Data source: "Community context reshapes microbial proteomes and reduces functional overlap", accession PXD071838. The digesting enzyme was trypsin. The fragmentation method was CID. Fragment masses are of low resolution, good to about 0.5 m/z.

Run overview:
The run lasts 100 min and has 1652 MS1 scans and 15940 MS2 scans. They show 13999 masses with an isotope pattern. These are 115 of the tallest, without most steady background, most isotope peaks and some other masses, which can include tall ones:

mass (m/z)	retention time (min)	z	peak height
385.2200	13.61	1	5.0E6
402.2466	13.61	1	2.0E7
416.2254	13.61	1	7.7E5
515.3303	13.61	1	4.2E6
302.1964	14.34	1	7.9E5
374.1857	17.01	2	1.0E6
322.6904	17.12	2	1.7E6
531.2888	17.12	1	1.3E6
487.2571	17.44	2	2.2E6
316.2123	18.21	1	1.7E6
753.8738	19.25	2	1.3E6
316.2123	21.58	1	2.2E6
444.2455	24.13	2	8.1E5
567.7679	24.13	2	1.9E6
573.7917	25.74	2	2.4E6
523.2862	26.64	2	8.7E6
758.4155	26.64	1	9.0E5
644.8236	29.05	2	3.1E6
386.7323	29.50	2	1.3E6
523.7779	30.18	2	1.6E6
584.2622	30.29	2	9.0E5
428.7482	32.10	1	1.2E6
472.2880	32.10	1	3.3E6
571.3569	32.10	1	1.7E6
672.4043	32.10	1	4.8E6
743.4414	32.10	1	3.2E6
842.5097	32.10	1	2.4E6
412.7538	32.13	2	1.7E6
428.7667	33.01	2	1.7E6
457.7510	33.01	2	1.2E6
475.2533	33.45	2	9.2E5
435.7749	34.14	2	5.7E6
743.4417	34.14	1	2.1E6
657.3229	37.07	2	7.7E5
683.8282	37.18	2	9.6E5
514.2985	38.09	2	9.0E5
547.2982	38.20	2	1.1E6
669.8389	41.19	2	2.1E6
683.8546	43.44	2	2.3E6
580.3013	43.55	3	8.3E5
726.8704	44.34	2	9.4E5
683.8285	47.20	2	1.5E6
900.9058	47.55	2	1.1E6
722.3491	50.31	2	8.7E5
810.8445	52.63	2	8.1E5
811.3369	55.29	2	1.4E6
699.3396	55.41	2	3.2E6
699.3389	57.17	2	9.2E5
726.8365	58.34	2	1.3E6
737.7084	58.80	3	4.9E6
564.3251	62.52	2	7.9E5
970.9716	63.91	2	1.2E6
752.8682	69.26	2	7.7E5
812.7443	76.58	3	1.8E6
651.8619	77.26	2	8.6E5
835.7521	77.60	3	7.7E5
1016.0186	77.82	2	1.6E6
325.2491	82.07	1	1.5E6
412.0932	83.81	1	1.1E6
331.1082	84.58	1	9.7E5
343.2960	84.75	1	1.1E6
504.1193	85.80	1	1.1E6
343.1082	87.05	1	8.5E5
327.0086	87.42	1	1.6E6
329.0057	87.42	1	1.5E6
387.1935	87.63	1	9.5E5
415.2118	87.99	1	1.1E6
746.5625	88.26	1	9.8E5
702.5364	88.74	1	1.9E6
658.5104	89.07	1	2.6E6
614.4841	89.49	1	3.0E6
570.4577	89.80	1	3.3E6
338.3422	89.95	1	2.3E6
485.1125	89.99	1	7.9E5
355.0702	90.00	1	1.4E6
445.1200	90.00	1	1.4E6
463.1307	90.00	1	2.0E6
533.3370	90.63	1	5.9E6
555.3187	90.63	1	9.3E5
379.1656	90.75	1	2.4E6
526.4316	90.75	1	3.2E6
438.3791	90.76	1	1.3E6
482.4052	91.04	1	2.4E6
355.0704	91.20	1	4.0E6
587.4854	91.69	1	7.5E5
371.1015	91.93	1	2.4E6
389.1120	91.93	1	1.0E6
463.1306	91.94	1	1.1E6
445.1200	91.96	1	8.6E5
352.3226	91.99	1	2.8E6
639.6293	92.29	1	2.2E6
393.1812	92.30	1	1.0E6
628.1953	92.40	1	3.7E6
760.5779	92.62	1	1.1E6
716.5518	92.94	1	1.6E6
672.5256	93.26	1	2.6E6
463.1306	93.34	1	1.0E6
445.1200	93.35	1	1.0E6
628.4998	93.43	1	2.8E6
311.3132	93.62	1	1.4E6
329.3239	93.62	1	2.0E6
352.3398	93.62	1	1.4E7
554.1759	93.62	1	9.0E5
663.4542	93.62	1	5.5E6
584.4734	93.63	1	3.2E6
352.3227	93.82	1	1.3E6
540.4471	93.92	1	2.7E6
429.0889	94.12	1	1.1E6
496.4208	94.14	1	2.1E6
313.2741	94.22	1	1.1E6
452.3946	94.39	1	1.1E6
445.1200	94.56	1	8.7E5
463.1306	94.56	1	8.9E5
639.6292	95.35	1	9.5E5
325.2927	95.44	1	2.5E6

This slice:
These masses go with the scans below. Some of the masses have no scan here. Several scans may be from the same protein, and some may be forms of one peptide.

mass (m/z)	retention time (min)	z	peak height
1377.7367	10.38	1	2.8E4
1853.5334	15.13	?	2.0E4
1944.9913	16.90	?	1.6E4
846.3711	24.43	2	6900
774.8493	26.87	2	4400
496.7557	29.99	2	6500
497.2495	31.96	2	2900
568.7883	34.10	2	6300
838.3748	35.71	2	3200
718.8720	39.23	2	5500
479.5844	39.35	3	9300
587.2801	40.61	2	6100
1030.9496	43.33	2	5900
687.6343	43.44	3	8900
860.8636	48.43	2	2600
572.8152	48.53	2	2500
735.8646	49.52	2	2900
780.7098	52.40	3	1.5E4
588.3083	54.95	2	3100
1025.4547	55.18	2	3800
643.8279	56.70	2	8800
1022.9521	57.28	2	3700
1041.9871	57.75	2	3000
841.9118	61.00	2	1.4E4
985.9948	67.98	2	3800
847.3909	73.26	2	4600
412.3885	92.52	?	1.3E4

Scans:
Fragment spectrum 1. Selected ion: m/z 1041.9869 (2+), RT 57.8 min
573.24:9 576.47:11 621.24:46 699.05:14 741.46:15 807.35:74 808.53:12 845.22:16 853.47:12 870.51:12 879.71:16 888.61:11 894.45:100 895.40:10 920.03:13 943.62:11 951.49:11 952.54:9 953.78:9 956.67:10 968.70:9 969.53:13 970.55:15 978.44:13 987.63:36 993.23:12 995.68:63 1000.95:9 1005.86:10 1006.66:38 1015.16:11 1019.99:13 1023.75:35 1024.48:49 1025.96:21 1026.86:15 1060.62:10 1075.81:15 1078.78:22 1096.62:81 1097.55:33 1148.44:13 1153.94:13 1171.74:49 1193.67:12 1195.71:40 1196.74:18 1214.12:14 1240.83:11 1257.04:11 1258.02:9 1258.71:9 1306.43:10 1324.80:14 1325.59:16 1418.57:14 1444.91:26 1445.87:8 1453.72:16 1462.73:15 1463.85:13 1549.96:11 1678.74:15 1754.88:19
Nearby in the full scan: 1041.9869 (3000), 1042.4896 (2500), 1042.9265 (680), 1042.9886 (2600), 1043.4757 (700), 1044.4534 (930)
Assignments:
621.24  y5
807.35  y7
894.45  y8
995.68  y9
1096.62  y10
1195.71  y11
1324.80  y12
1453.72  y13
1754.88  y16
888.61  b8
987.63  b9
1462.73  b14
1549.96  b15
1678.74  b16
978.44  y9-NH3
741.46  b7-H2O
870.51  b8-H2O
969.53  b9-H2O
970.55  b9-NH3
1171.74  b11-H2O
1258.71  b12-H2O
1444.91  b14-H2O
808.53  y7 M+1
895.40  y8 M+1
1097.55  y10 M+1
1196.74  y11 M+1
1445.87  b14-H2O M+1
1463.85  b14 M+1
Proposed peptide: NLTSLTEEVTTSSVSEDDR (confidence 99%)
Source protein: YidC/Oxa1 family membrane protein insertase (SAMN02745229_03285, A0A1M6C5X2, Butyrivibrio fibrisolvens)

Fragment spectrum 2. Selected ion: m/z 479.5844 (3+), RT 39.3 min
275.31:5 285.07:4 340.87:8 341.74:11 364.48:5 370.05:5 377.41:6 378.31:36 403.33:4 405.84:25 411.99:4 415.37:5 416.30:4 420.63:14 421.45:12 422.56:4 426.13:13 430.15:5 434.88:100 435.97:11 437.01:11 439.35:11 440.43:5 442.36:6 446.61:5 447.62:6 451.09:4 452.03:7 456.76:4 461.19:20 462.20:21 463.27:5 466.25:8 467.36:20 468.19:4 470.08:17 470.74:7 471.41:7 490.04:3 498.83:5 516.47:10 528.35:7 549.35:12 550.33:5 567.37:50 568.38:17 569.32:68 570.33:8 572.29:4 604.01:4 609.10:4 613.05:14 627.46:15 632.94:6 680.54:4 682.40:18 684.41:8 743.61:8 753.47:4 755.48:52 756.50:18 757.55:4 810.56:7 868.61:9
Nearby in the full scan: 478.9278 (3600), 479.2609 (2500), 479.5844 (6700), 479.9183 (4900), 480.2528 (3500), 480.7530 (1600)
Assignments:
569.32  y5
682.40  y6
341.74  y6^2
753.47  y7
377.41  y7^2
810.56  y8
405.84  y8^2
528.35  b4
627.46  b5
684.41  b6
755.48  b7
378.31  b7^2
868.61  b8
434.88  b8^2
516.47  b9^2
570.33  y5 M+1
756.50  b7 M+1
Proposed peptide: RLEEVGALYDSGK (confidence 99%)
Source protein: YidC/Oxa1 family membrane protein insertase (SAMN02745229_03285, A0A1M6C5X2, Butyrivibrio fibrisolvens)

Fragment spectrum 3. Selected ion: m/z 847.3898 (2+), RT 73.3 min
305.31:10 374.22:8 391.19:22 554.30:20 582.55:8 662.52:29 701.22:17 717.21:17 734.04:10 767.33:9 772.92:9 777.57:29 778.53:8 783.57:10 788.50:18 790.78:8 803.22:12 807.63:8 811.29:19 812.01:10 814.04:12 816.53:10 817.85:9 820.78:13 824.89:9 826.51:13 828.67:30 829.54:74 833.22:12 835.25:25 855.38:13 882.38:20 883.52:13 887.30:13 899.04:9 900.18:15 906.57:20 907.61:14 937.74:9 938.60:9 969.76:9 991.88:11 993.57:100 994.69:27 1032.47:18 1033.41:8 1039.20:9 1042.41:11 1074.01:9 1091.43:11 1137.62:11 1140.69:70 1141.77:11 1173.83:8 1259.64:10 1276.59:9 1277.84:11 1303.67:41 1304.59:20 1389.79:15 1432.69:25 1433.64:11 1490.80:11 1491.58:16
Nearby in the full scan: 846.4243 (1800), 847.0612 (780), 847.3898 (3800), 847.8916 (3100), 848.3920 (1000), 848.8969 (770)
Assignments:
305.31  y3
662.52  y6
777.57  y7
906.57  y8
993.57  y9
1140.69  y10
1303.67  y11
1432.69  y12
717.21  y12^2
391.19  b3
554.30  b4
701.22  b5
788.50  b6
1032.47  b8
1276.59  b10
1389.79  b11
1490.80  b12
374.22  b3-NH3
1259.64  b10-NH3
778.53  y7 M+1
907.61  y8 M+1
994.69  y9 M+1
1033.41  b8 M+1
1141.77  y10 M+1
1304.59  y11 M+1
1433.64  y12 M+1
Proposed peptide: NFEYFSEDPFLTGK (confidence 99%)
Source protein: Beta-glucosidase (SAMN02745229_00733, A0A1M5U735, Butyrivibrio fibrisolvens)

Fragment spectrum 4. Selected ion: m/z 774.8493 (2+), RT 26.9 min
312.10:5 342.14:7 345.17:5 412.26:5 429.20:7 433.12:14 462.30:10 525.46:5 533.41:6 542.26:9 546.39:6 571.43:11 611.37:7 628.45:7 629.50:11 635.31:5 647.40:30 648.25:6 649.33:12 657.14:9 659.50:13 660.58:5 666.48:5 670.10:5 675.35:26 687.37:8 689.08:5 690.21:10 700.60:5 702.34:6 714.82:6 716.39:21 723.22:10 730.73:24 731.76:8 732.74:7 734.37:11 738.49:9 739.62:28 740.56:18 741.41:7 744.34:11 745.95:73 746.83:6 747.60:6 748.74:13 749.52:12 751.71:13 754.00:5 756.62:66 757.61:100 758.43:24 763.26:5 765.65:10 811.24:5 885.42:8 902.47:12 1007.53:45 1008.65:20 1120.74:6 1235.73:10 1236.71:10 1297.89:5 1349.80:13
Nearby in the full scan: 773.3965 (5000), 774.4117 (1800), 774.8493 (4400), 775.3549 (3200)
Assignments:
462.30  y4
533.41  y5
647.40  y6
1007.53  y9
1120.74  y10
1235.73  y11
1349.80  y12
675.35  y12^2
739.62  y13^2
429.20  b4
542.26  b5
902.47  b8
412.26  b4-NH3
885.42  b8-NH3
628.45  a6
648.25  y6 M+1
1008.65  y9 M+1
Proposed peptide: AQNDLNM[+15.9949]VNADAEK (confidence 99%)
Source protein: Beta-glucosidase (SAMN02745229_00733, A0A1M5U735, Butyrivibrio fibrisolvens)

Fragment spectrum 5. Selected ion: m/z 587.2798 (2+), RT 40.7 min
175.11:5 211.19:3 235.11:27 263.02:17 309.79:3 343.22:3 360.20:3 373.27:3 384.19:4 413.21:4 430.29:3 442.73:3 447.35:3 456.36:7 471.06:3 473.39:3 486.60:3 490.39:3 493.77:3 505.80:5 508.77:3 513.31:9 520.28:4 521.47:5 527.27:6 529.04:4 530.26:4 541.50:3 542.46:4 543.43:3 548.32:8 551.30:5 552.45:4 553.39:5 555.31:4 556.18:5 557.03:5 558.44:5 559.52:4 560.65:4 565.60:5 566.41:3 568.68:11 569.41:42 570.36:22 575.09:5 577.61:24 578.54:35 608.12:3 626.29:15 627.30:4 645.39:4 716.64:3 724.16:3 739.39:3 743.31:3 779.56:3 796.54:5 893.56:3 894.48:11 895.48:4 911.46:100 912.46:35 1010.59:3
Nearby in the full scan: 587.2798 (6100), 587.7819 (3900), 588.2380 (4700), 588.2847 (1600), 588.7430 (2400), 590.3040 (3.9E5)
Assignments:
384.19  y3
513.31  y4
626.29  y5
739.39  y6
796.54  y7
911.46  y8
1010.59  y9
263.02  b2
548.32  b5
894.48  y8-NH3
360.20  b3-H2O
235.11  a2
578.54  parent-H2O^2
627.30  y5 M+1
895.48  y8-NH3 M+1
912.46  y8 M+1
Proposed peptide: YVN[+0.9840]GILEHNN (confidence 99%)
Source protein: DUF5703 domain-containing protein (SAMN02745229_00849, A0A1M5V3B9, Butyrivibrio fibrisolvens)

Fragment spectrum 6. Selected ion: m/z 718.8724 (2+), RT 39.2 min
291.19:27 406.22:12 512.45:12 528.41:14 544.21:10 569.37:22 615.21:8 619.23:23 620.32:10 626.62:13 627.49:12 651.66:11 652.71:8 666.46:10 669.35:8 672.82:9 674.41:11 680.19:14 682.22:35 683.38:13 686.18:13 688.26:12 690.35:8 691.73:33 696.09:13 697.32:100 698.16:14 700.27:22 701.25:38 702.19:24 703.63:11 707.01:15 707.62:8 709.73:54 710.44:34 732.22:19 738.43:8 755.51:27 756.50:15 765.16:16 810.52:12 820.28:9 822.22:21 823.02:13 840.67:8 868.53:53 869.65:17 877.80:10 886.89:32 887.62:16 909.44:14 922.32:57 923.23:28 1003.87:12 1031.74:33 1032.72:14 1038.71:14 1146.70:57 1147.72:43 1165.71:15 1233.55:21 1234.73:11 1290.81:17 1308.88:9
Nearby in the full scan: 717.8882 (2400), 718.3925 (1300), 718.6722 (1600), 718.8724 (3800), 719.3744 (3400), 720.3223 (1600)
The same neutral mass as scan 2, at another charge and at about the same time. Shared peaks include that scan's b4, b7, b8, y5, y6 and y8.
Assignments:
291.19  y3
406.22  y4
569.37  y5
682.22  y6
810.52  y8
909.44  y9
1038.71  y10
528.41  b4
755.51  b7
868.53  b8
1031.74  b9
1146.70  b10
1233.55  b11
1290.81  b12
666.46  b6-H2O
738.43  b7-NH3
709.73  parent-H2O^2
683.38  y6 M+1
756.50  b7 M+1
869.65  b8 M+1
1032.72  b9 M+1
1147.72  b10 M+1
1234.73  b11 M+1
Proposed peptide: RLEEVGALYDSGK (confidence 99%)
Source protein: YidC/Oxa1 family membrane protein insertase (SAMN02745229_03285, A0A1M6C5X2, Butyrivibrio fibrisolvens)

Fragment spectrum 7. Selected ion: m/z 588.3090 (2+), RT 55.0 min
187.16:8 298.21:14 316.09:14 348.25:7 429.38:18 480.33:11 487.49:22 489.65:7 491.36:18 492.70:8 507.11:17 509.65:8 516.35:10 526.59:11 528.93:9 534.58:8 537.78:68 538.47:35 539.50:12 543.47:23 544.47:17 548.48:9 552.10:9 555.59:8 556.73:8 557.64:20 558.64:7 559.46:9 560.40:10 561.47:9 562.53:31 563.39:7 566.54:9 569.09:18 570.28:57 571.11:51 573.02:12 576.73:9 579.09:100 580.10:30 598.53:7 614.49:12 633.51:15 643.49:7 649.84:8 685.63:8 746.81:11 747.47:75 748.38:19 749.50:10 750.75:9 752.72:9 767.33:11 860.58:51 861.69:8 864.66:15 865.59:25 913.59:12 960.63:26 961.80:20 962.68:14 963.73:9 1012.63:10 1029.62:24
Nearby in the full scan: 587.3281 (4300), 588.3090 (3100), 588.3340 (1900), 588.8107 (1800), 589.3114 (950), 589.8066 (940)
Assignments:
491.36  y4
562.53  y5
633.51  y6
747.47  y7
860.58  y8
487.49  y9^2
429.38  b4
543.47  b5
614.49  b6
1029.62  b10
298.21  b3-H2O
913.59  b9-NH3
1012.63  b10-NH3
579.09  parent-H2O^2
563.39  y5 M+1
748.38  y7 M+1
861.69  y8 M+1
Proposed peptide: DSLLNAANMVK (confidence 99%)
Source protein: YidC/Oxa1 family membrane protein insertase (SAMN02745229_03285, A0A1M6C5X2, Butyrivibrio fibrisolvens)

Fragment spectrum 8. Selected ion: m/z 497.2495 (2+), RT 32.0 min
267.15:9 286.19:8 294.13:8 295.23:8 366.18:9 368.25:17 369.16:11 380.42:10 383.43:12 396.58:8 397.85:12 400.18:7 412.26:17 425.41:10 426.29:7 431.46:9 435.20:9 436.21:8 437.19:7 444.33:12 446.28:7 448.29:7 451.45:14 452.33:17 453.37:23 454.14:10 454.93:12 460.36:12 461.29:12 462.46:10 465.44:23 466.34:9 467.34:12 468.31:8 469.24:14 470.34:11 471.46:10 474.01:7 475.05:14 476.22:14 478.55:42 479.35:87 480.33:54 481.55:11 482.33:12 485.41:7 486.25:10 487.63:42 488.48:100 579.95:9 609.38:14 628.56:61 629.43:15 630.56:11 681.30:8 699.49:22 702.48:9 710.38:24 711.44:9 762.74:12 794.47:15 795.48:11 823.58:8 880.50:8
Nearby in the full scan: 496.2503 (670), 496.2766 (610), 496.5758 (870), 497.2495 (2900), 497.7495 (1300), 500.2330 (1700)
Assignments:
294.13  y2
609.38  y5
710.38  y6
823.58  y7
880.50  y8
482.33  b5-H2O
488.48  parent-H2O^2
711.44  y6 M+1
Proposed peptide: LGLTDEAM[+15.9949]K (confidence 90%)
Source protein: DUF5703 domain-containing protein (SAMN02745229_00849, A0A1M5V3B9, Butyrivibrio fibrisolvens)

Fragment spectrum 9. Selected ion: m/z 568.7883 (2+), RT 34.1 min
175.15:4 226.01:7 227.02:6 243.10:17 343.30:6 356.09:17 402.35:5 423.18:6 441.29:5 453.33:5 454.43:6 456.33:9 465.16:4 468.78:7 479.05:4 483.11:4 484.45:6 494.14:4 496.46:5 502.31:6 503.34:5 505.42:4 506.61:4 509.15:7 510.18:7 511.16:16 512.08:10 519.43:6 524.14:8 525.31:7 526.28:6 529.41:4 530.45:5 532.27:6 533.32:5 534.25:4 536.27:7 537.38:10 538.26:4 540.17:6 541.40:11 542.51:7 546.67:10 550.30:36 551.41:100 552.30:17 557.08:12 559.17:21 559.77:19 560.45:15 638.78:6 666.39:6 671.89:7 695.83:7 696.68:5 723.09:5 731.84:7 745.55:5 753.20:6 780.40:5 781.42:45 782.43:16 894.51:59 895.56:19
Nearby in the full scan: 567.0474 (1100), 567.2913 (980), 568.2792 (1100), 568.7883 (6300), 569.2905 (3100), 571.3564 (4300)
Assignments:
175.15  y1
402.35  y3
666.39  y5
781.42  y6
894.51  y7
243.10  b2
356.09  b3
226.01  b2-NH3
453.33  b4-H2O
559.77  parent-H2O^2
782.43  y6 M+1
895.56  y7 M+1
Proposed peptide: NQIDTYNIR (confidence 85%); alternatively anything else (confidence 15%)
Source protein: DUF5703 domain-containing protein (SAMN02745229_00849, A0A1M5V3B9, Butyrivibrio fibrisolvens)

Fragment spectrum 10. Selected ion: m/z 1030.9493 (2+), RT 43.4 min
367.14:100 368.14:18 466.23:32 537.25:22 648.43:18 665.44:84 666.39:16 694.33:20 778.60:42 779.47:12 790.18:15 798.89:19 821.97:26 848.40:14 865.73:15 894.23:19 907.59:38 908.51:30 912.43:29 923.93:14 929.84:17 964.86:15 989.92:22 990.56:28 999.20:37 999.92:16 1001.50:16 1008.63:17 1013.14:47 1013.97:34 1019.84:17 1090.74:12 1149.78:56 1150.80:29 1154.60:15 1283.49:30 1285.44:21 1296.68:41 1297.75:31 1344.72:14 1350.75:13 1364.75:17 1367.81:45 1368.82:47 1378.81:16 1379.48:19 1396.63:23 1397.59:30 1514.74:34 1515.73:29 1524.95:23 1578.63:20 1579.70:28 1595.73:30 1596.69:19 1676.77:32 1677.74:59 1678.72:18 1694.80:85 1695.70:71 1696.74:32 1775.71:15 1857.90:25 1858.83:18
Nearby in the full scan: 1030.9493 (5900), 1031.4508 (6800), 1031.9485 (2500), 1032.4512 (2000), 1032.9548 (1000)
Assignments:
367.14  y3
466.23  y4
537.25  y5
665.44  y6
778.60  y7
907.59  y8
1149.78  y10
1296.68  y11
1367.81  y12
1514.74  y13
821.97  y14^2
865.73  y15^2
694.33  b6
912.43  b8
1154.60  b10
1283.49  b11
1396.63  b12
1595.73  b14
1694.80  b15
1857.90  b16
648.43  y6-NH3
1350.75  y12-NH3
1578.63  b14-NH3
1676.77  b15-H2O
1677.74  b15-NH3
368.14  y3 M+1
666.39  y6 M+1
779.47  y7 M+1
1150.80  y10 M+1
1297.75  y11 M+1
1368.82  y12 M+1
1515.73  y13 M+1
1596.69  b14 M+1
1678.72  b15-NH3 M+1
1695.70  b15 M+1
1858.83  b16 M+1
Proposed peptide: DTDSQM[+15.9949]AM[+15.9949]NQEIQAVYGK (confidence 99%)
Source protein: YidC/Oxa1 family membrane protein insertase (SAMN02745229_03285, A0A1M6C5X2, Butyrivibrio fibrisolvens)

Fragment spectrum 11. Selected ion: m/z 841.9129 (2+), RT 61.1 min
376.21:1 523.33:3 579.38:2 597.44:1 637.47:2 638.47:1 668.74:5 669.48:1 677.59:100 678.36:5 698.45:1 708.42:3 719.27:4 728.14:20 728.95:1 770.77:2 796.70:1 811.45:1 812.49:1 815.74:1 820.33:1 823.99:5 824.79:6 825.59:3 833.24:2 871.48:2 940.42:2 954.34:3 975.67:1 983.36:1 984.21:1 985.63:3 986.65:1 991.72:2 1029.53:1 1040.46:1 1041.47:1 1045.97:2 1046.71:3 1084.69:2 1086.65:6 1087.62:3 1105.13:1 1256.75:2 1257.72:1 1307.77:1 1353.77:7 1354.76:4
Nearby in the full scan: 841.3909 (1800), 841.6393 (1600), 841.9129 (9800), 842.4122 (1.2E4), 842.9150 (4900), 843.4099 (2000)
Assignments:
523.33  y4
637.47  y5
708.42  y6
871.48  y7
985.63  y8
1086.65  y9
1353.77  y12
677.59  y12^2
728.14  y13^2
698.45  b7
1046.71  b10
1307.77  b12
638.47  y5 M+1
986.65  y8 M+1
1087.62  y9 M+1
1354.76  y12 M+1
Proposed peptide: DLTPGLTNYANFSNR (confidence 99%)
Source protein: YidC/Oxa1 family membrane protein insertase (SAMN02745229_03285, A0A1M6C5X2, Butyrivibrio fibrisolvens)

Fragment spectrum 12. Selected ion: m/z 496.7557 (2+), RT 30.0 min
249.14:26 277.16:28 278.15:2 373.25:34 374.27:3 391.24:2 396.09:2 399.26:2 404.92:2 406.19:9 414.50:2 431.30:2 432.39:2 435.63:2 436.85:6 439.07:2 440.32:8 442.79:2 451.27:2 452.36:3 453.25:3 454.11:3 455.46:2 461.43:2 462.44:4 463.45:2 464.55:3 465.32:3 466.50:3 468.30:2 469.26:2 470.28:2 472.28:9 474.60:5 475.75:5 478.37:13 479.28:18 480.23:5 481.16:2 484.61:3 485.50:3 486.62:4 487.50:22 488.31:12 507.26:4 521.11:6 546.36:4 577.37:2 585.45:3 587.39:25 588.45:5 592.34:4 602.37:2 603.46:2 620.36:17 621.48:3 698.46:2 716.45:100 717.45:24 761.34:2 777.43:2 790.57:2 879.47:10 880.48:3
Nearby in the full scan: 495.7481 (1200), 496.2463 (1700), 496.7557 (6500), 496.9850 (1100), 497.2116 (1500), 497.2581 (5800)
Assignments:
373.25  y3
472.28  y4
587.39  y5
716.45  y6
879.47  y7
440.32  y7^2
277.16  b2
406.19  b3
620.36  b5
602.37  b5-H2O
249.14  a2
592.34  a5
374.27  y3 M+1
588.45  y5 M+1
621.48  b5 M+1
880.48  y7 M+1
Proposed peptide: IYEDVPTR (confidence 99%)
Source protein: Beta-glucosidase (SAMN02745229_00733, A0A1M5U735, Butyrivibrio fibrisolvens)

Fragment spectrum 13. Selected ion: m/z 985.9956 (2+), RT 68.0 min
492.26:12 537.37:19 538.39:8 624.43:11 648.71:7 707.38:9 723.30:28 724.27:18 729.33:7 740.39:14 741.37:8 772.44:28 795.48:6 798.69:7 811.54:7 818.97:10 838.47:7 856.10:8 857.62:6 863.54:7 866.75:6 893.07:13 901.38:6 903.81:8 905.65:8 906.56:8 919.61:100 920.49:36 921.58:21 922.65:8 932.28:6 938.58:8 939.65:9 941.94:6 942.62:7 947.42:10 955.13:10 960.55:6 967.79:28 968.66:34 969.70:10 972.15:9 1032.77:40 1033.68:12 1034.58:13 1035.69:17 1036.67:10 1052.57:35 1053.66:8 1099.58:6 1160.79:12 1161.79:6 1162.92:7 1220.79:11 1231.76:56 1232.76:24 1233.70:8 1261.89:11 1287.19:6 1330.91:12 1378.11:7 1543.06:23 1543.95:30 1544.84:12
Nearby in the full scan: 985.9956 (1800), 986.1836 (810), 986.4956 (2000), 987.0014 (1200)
Assignments:
537.37  y4
919.61  y8
1032.77  y9
1160.79  y10
1231.76  y11
1330.91  y12
1543.06  y14
893.07  y16^2
740.39  b7
811.54  b8
939.65  b9
1052.57  b10
624.43  b6-NH3
1034.58  b10-H2O
538.39  y4 M+1
741.37  b7 M+1
920.49  y8 M+1
1033.68  y9 M+1
1053.66  b10 M+1
1161.79  y10 M+1
1232.76  y11 M+1
Proposed peptide: ADNQPDVAQLPVSVFQDK (confidence 99%)
Source protein: Beta-glucosidase (SAMN02745229_00733, A0A1M5U735, Butyrivibrio fibrisolvens)

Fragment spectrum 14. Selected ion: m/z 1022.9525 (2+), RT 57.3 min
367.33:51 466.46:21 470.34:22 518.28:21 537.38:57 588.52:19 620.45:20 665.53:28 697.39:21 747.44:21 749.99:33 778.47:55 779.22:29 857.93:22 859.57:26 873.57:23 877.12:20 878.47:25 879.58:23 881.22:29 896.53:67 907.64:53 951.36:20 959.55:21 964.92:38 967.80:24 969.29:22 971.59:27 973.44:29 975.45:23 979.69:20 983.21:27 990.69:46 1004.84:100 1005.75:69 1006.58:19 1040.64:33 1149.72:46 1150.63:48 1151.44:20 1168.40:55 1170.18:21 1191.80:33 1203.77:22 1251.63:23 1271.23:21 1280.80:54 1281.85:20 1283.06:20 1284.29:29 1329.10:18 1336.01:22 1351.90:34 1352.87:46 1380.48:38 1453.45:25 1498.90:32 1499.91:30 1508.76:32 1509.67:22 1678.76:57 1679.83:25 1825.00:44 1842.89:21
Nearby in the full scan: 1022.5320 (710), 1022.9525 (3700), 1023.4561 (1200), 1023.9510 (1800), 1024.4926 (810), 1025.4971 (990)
Compared with scan 10, the neutral mass is about 15.99 Da lighter. Shared peaks include that scan's y3, y4, y5, y6, y7, y8 and y10. Moved by the same mass: that scan's b8 to 896.53, b12 to 1380.48, b15 to 1678.76, y11 to 1280.80, y12 to 1351.90.
Assignments:
367.33  y3
466.46  y4
537.38  y5
665.53  y6
778.47  y7
907.64  y8
518.28  y9^2
1149.72  y10
1280.80  y11
1351.90  y12
1498.90  y13
749.99  y13^2
896.53  b8
1380.48  b12
1508.76  b13
1678.76  b15
747.44  b7-H2O
878.47  b8-H2O
1281.85  y11 M+1
1499.91  y13 M+1
1509.67  b13 M+1
1679.83  b15 M+1
Proposed peptide: DTDSQM[+15.9949]AMNQEIQAVYGK (confidence 99%)
Source protein: YidC/Oxa1 family membrane protein insertase (SAMN02745229_03285, A0A1M6C5X2, Butyrivibrio fibrisolvens)

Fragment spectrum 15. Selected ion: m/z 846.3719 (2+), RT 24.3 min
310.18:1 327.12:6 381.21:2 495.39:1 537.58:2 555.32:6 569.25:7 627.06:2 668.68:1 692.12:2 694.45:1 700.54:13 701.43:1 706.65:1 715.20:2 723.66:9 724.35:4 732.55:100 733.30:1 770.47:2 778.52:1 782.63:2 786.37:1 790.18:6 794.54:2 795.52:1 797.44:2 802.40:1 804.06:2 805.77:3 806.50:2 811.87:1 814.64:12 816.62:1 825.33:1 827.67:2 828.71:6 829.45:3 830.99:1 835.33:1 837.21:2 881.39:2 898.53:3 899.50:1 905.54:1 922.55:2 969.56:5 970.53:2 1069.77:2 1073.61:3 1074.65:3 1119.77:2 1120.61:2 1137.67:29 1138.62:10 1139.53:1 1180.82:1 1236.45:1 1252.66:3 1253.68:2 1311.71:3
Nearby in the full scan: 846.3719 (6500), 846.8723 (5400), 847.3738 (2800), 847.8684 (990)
Assignments:
381.21  y3
495.39  y4
770.47  y6
898.53  y7
969.56  y8
1137.67  y10
1252.66  y11
732.55  y13^2
790.18  y14^2
555.32  b5
794.54  b8
1311.71  b12
1119.77  y10-H2O
723.66  y13-H2O^2 or b7
795.52  b8 M+1
899.50  y7 M+1
970.53  y8 M+1
1138.62  y10 M+1
1253.68  y11 M+1
Proposed peptide: LDPNDPAAQM[+15.9949]QNSM[+15.9949]K (confidence 99%)
Source protein: YidC/Oxa1 family membrane protein insertase (SAMN02745229_03285, A0A1M6C5X2, Butyrivibrio fibrisolvens)

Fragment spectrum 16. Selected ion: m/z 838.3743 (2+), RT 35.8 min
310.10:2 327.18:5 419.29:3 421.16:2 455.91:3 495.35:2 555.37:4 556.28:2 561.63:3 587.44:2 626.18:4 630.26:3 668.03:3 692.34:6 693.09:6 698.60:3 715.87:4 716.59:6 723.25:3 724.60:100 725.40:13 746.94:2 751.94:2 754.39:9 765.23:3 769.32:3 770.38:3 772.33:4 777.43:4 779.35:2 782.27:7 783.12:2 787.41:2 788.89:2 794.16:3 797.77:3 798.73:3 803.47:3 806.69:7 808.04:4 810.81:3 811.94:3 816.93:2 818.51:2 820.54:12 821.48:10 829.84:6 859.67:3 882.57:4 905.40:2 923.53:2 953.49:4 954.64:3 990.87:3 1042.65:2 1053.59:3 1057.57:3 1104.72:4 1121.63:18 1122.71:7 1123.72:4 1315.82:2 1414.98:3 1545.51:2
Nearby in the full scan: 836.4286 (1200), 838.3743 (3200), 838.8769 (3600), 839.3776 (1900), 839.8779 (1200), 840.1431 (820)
Compared with scan 15, this peptide measures about 16.00 Da lighter. Shared peaks include scan 15's b5 and y4. Moved by the same mass, divided by the ion's charge: scan 15's y6 to 754.39, y7 to 882.57, y8 to 953.49, y10 to 1121.63, y13^2 to 724.60.
Assignments:
495.35  y4
754.39  y6
882.57  y7
953.49  y8
1121.63  y10
724.60  y13^2
555.37  b5
1053.59  b10
777.43  b8-NH3
905.40  b9-NH3
1122.71  y10 M+1
Proposed peptide: LDPNDPAAQMQNSM[+15.9949]K (confidence 95%)
Source protein: YidC/Oxa1 family membrane protein insertase (SAMN02745229_03285, A0A1M6C5X2, Butyrivibrio fibrisolvens)

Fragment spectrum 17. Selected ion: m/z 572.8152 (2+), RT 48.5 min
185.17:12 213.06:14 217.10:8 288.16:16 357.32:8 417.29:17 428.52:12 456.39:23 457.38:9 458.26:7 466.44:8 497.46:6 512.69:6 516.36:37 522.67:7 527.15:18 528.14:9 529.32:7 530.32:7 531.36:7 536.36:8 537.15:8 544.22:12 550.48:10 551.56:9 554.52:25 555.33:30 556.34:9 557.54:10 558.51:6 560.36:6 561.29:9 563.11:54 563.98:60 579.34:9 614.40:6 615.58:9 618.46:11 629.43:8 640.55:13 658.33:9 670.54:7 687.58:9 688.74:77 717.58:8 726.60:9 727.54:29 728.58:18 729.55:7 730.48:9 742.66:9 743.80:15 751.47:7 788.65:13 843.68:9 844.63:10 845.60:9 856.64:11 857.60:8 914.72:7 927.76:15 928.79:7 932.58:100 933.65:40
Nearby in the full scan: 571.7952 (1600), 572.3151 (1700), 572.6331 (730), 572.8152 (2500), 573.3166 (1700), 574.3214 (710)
Assignments:
288.16  y2
417.29  y3
516.36  y4
615.58  y5
730.48  y6
932.58  y8
213.06  b2
629.43  b6
185.17  a2
563.98  parent-H2O^2
933.65  y8 M+1
Proposed peptide: LVSDDVVELR (confidence 50%); alternatively LVSDDVVEIR (confidence 50%)
The sequence fits with Ile and with Leu.
Source protein: HPr kinase/phosphorylase (hprK, A0A1M6BTW2, Butyrivibrio fibrisolvens)

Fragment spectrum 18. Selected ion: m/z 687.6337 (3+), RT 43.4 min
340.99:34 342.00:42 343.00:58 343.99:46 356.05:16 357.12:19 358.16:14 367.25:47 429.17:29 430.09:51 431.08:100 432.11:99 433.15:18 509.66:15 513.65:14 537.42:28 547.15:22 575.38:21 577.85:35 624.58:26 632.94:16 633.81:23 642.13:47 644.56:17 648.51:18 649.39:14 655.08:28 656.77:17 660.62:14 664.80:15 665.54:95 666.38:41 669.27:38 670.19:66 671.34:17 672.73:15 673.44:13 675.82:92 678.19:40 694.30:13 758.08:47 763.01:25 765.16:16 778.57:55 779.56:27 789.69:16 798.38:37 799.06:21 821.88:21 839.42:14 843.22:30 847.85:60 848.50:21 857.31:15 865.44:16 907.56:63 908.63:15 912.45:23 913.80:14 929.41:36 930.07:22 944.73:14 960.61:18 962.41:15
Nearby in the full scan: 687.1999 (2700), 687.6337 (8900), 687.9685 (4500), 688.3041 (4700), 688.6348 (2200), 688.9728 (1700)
The same neutral mass as scan 10, at another charge and at about the same time. The peaks in common include that scan's b8, y3, y5, y6, y7, y8, y14^2 and y15^2.
Assignments:
367.25  y3
537.42  y5
665.54  y6
778.57  y7
907.56  y8
575.38  y10^2
758.08  y13^2
821.88  y14^2
865.44  y15^2
694.30  b6
912.45  b8
577.85  b10^2
763.01  b13^2
798.38  b14^2
847.85  b15^2
929.41  b16^2
666.38  y6 M+1
779.56  y7 M+1
908.63  y8 M+1
Proposed peptide: DTDSQM[+15.9949]AM[+15.9949]NQEIQAVYGK (confidence 99%)
Source protein: YidC/Oxa1 family membrane protein insertase (SAMN02745229_03285, A0A1M6C5X2, Butyrivibrio fibrisolvens)

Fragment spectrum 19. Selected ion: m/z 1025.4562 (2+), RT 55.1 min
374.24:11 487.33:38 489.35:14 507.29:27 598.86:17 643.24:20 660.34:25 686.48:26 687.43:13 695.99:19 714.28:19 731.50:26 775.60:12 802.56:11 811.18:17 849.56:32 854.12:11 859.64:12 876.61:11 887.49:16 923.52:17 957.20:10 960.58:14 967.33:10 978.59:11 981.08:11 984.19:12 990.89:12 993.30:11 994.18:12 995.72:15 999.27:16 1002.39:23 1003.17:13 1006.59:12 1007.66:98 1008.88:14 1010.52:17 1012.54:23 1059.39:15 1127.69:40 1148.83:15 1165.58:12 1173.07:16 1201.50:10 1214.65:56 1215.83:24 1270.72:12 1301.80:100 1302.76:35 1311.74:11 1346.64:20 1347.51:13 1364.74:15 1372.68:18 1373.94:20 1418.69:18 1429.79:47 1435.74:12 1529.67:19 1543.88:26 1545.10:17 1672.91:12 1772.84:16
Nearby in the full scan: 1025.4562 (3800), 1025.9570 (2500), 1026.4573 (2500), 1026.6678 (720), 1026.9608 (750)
Assignments:
374.24  y3
487.33  y4
686.48  y6
849.56  y7
1012.54  y8
1127.69  y9
1214.65  y10
1301.80  y11
1372.68  y12
1429.79  y13
1543.88  y14
1672.91  y15
887.49  y16^2
507.29  b4
923.52  b9
1201.50  b11
1435.74  b13
660.34  b6-H2O
1346.64  b12-H2O
1772.84  b16-NH3
687.43  y6 M+1
1215.83  y10 M+1
1302.76  y11 M+1
Proposed peptide: EM[+15.9949]TENGASSDYYAQLLNK (confidence 99%)
Source protein: YidC/Oxa1 family membrane protein insertase (SAMN02745229_03285, A0A1M6C5X2, Butyrivibrio fibrisolvens)

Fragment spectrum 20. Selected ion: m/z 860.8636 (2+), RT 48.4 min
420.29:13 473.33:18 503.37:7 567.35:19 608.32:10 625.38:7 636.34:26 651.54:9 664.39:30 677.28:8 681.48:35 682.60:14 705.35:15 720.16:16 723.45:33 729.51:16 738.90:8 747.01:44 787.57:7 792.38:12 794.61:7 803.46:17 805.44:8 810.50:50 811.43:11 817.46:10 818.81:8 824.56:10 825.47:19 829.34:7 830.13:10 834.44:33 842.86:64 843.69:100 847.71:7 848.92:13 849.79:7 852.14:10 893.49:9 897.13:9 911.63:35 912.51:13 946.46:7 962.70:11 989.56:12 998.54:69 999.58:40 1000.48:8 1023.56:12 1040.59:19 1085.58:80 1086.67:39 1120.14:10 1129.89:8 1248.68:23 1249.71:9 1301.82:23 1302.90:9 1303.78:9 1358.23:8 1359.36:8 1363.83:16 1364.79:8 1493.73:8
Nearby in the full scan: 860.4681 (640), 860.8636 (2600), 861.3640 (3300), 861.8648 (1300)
Assignments:
420.29  y4
567.35  y5
681.48  y6
810.50  y7
911.63  y8
998.54  y9
1085.58  y10
1248.68  y11
1363.83  y12
747.01  y13^2
803.46  y14^2
473.33  b4
636.34  b5
723.45  b6
1040.59  b9
664.39  y6-NH3
794.61  y14-H2O^2
705.35  b6-H2O
792.38  b7-H2O
893.49  b8-H2O
608.32  a5
852.14  parent-H2O^2
811.43  y7 M+1
912.51  y8 M+1
999.58  y9 M+1
1086.67  y10 M+1
1249.71  y11 M+1
1364.79  y12 M+1
Proposed peptide: DIEDYSSTENFGSEK (confidence 99%)
Source protein: Beta-glucosidase (SAMN02745229_00733, A0A1M5U735, Butyrivibrio fibrisolvens)

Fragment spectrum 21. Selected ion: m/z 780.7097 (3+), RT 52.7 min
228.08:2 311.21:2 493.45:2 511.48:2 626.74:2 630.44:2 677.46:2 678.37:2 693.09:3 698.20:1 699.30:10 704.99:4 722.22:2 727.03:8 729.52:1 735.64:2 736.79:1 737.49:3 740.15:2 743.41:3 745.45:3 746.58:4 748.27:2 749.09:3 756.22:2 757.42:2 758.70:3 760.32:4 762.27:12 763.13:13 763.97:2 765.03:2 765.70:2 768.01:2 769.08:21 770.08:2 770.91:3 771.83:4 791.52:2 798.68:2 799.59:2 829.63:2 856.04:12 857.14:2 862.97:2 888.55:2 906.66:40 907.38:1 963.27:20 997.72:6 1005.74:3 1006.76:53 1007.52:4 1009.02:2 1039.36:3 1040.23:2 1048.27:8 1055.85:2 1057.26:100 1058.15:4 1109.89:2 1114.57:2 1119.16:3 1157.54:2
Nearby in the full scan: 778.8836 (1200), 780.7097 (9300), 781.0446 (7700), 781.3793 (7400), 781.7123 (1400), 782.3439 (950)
Assignments:
626.74  y11^2
677.46  y12^2
727.03  y13^2
856.04  y15^2
906.66  y16^2
963.27  y17^2
1006.76  y18^2
1057.26  y19^2
630.44  b6
1048.27  y19-H2O^2
Proposed peptide: NLTSLTEEVTTSSVSEDDRTR (confidence 90%)
Source protein: YidC/Oxa1 family membrane protein insertase (SAMN02745229_03285, A0A1M6C5X2, Butyrivibrio fibrisolvens)

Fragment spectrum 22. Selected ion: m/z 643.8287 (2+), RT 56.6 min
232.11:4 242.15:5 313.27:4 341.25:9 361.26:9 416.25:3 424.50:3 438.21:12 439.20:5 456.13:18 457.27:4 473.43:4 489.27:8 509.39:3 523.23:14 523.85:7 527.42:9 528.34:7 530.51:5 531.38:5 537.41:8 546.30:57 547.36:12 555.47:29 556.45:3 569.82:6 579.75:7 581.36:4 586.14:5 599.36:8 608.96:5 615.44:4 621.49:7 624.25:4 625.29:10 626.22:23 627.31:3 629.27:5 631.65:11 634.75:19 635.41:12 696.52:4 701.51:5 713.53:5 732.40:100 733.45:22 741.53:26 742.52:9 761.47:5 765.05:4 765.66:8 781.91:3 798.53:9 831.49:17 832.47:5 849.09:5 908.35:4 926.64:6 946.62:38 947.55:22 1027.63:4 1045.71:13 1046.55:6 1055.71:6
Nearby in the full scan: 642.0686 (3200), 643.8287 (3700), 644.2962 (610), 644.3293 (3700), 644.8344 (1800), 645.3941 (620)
Assignments:
232.11  y2
361.26  y3
489.27  y4
546.30  y5
732.40  y6
831.49  y7
416.25  y7^2
946.62  y8
1045.71  y9
523.23  y9^2
242.15  b3
341.25  b4
555.47  b6
741.53  b7
798.53  b8
926.64  b9
1055.71  b10
599.36  y11-H2O^2
438.21  b5-H2O
537.41  b6-H2O
313.27  a4
527.42  a6
634.75  parent-H2O^2
547.36  y5 M+1
556.45  b6 M+1
733.45  y6 M+1
742.52  b7 M+1
832.47  y7 M+1
947.55  y8 M+1
1046.55  y9 M+1
Proposed peptide: AGIVDVWGQEGR (confidence 99%)
Source protein: DUF5703 domain-containing protein (SAMN02745229_00849, A0A1M5V3B9, Butyrivibrio fibrisolvens)

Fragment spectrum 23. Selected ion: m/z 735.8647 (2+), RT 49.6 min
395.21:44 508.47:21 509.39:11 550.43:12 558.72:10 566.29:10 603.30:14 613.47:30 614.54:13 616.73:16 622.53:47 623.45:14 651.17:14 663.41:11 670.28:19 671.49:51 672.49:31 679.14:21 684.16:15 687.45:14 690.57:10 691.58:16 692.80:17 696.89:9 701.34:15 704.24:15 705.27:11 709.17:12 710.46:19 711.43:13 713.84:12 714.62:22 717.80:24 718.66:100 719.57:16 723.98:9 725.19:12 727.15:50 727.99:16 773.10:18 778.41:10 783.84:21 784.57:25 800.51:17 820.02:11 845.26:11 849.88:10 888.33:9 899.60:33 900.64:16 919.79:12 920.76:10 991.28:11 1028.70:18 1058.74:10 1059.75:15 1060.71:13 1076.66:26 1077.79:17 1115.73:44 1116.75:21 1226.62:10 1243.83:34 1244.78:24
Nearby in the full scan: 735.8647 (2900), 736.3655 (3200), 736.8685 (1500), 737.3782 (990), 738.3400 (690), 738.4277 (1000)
Assignments:
395.21  y3
508.47  y4
671.49  y5
784.57  y6
899.60  y7
1028.70  y8
1115.73  y9
1243.83  y10
622.53  y10^2
679.14  y11^2
687.45  b6
800.51  b7
1076.66  b9
1058.74  b9-H2O
727.15  parent-H2O^2
900.64  y7 M+1
1077.79  b9 M+1
1116.75  y9 M+1
1244.78  y10 M+1
Proposed peptide: NIQSEDIYIGYR (confidence 99%)
Source protein: Beta-glucosidase (SAMN02745229_00733, A0A1M5U735, Butyrivibrio fibrisolvens)

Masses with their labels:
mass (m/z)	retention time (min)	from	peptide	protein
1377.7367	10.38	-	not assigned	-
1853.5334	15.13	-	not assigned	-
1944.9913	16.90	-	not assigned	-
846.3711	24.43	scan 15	LDPNDPAAQM[+15.9949]QNSM[+15.9949]K	YidC/Oxa1 family membrane protein insertase (A0A1M6C5X2)
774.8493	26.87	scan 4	AQNDLNM[+15.9949]VNADAEK	Beta-glucosidase (A0A1M5U735)
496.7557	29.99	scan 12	IYEDVPTR	Beta-glucosidase (A0A1M5U735)
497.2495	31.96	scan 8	LGLTDEAM[+15.9949]K	DUF5703 domain-containing protein (A0A1M5V3B9)
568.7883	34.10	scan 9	NQIDTYNIR	DUF5703 domain-containing protein (A0A1M5V3B9)
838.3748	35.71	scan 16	LDPNDPAAQMQNSM[+15.9949]K	YidC/Oxa1 family membrane protein insertase (A0A1M6C5X2)
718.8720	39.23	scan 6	RLEEVGALYDSGK	YidC/Oxa1 family membrane protein insertase (A0A1M6C5X2)
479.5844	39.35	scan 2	RLEEVGALYDSGK	YidC/Oxa1 family membrane protein insertase (A0A1M6C5X2)
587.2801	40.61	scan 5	YVN[+0.9840]GILEHNN	DUF5703 domain-containing protein (A0A1M5V3B9)
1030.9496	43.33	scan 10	DTDSQM[+15.9949]AM[+15.9949]NQEIQAVYGK	YidC/Oxa1 family membrane protein insertase (A0A1M6C5X2)
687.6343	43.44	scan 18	DTDSQM[+15.9949]AM[+15.9949]NQEIQAVYGK	YidC/Oxa1 family membrane protein insertase (A0A1M6C5X2)
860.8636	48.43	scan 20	DIEDYSSTENFGSEK	Beta-glucosidase (A0A1M5U735)
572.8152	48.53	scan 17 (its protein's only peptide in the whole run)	LVSDDVVELR (I or L uncertain)	hprK (rests on one peptide)
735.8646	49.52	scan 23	NIQSEDIYIGYR	Beta-glucosidase (A0A1M5U735)
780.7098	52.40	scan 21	NLTSLTEEVTTSSVSEDDRTR	YidC/Oxa1 family membrane protein insertase (A0A1M6C5X2)
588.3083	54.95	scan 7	DSLLNAANMVK	YidC/Oxa1 family membrane protein insertase (A0A1M6C5X2)
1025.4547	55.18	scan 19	EM[+15.9949]TENGASSDYYAQLLNK	YidC/Oxa1 family membrane protein insertase (A0A1M6C5X2)
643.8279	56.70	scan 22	AGIVDVWGQEGR	DUF5703 domain-containing protein (A0A1M5V3B9)
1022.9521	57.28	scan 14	DTDSQM[+15.9949]AMNQEIQAVYGK	YidC/Oxa1 family membrane protein insertase (A0A1M6C5X2)
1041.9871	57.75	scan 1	NLTSLTEEVTTSSVSEDDR	YidC/Oxa1 family membrane protein insertase (A0A1M6C5X2)
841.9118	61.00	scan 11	DLTPGLTNYANFSNR	YidC/Oxa1 family membrane protein insertase (A0A1M6C5X2)
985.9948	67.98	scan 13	ADNQPDVAQLPVSVFQDK	Beta-glucosidase (A0A1M5U735)
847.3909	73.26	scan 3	NFEYFSEDPFLTGK	Beta-glucosidase (A0A1M5U735)
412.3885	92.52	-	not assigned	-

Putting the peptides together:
- Scans 1, 2, 6, 7, 10, 11, 14, 15, 16, 18, 19 and 21: 8 peptides of YidC/Oxa1 family membrane protein insertase (SAMN02745229_03285, A0A1M6C5X2, Butyrivibrio fibrisolvens). These scans cover residues 87-104, 178-195, 297-311, 379-427 and 431-441 of its 447 residues.
- Scans 3, 4, 12, 13, 20 and 23: 6 peptides of Beta-glucosidase (SAMN02745229_00733, A0A1M5U735, Butyrivibrio fibrisolvens). These scans cover residues 230-244, 246-257, 431-438, 593-606, 728-741 and 852-869 of its 935 residues.
- Scans 5, 8, 9 and 22: 4 peptides of DUF5703 domain-containing protein (SAMN02745229_00849, A0A1M5V3B9, Butyrivibrio fibrisolvens). These scans cover residues 8-16, 485-496, 630-638 and 715-724 of its 724 residues.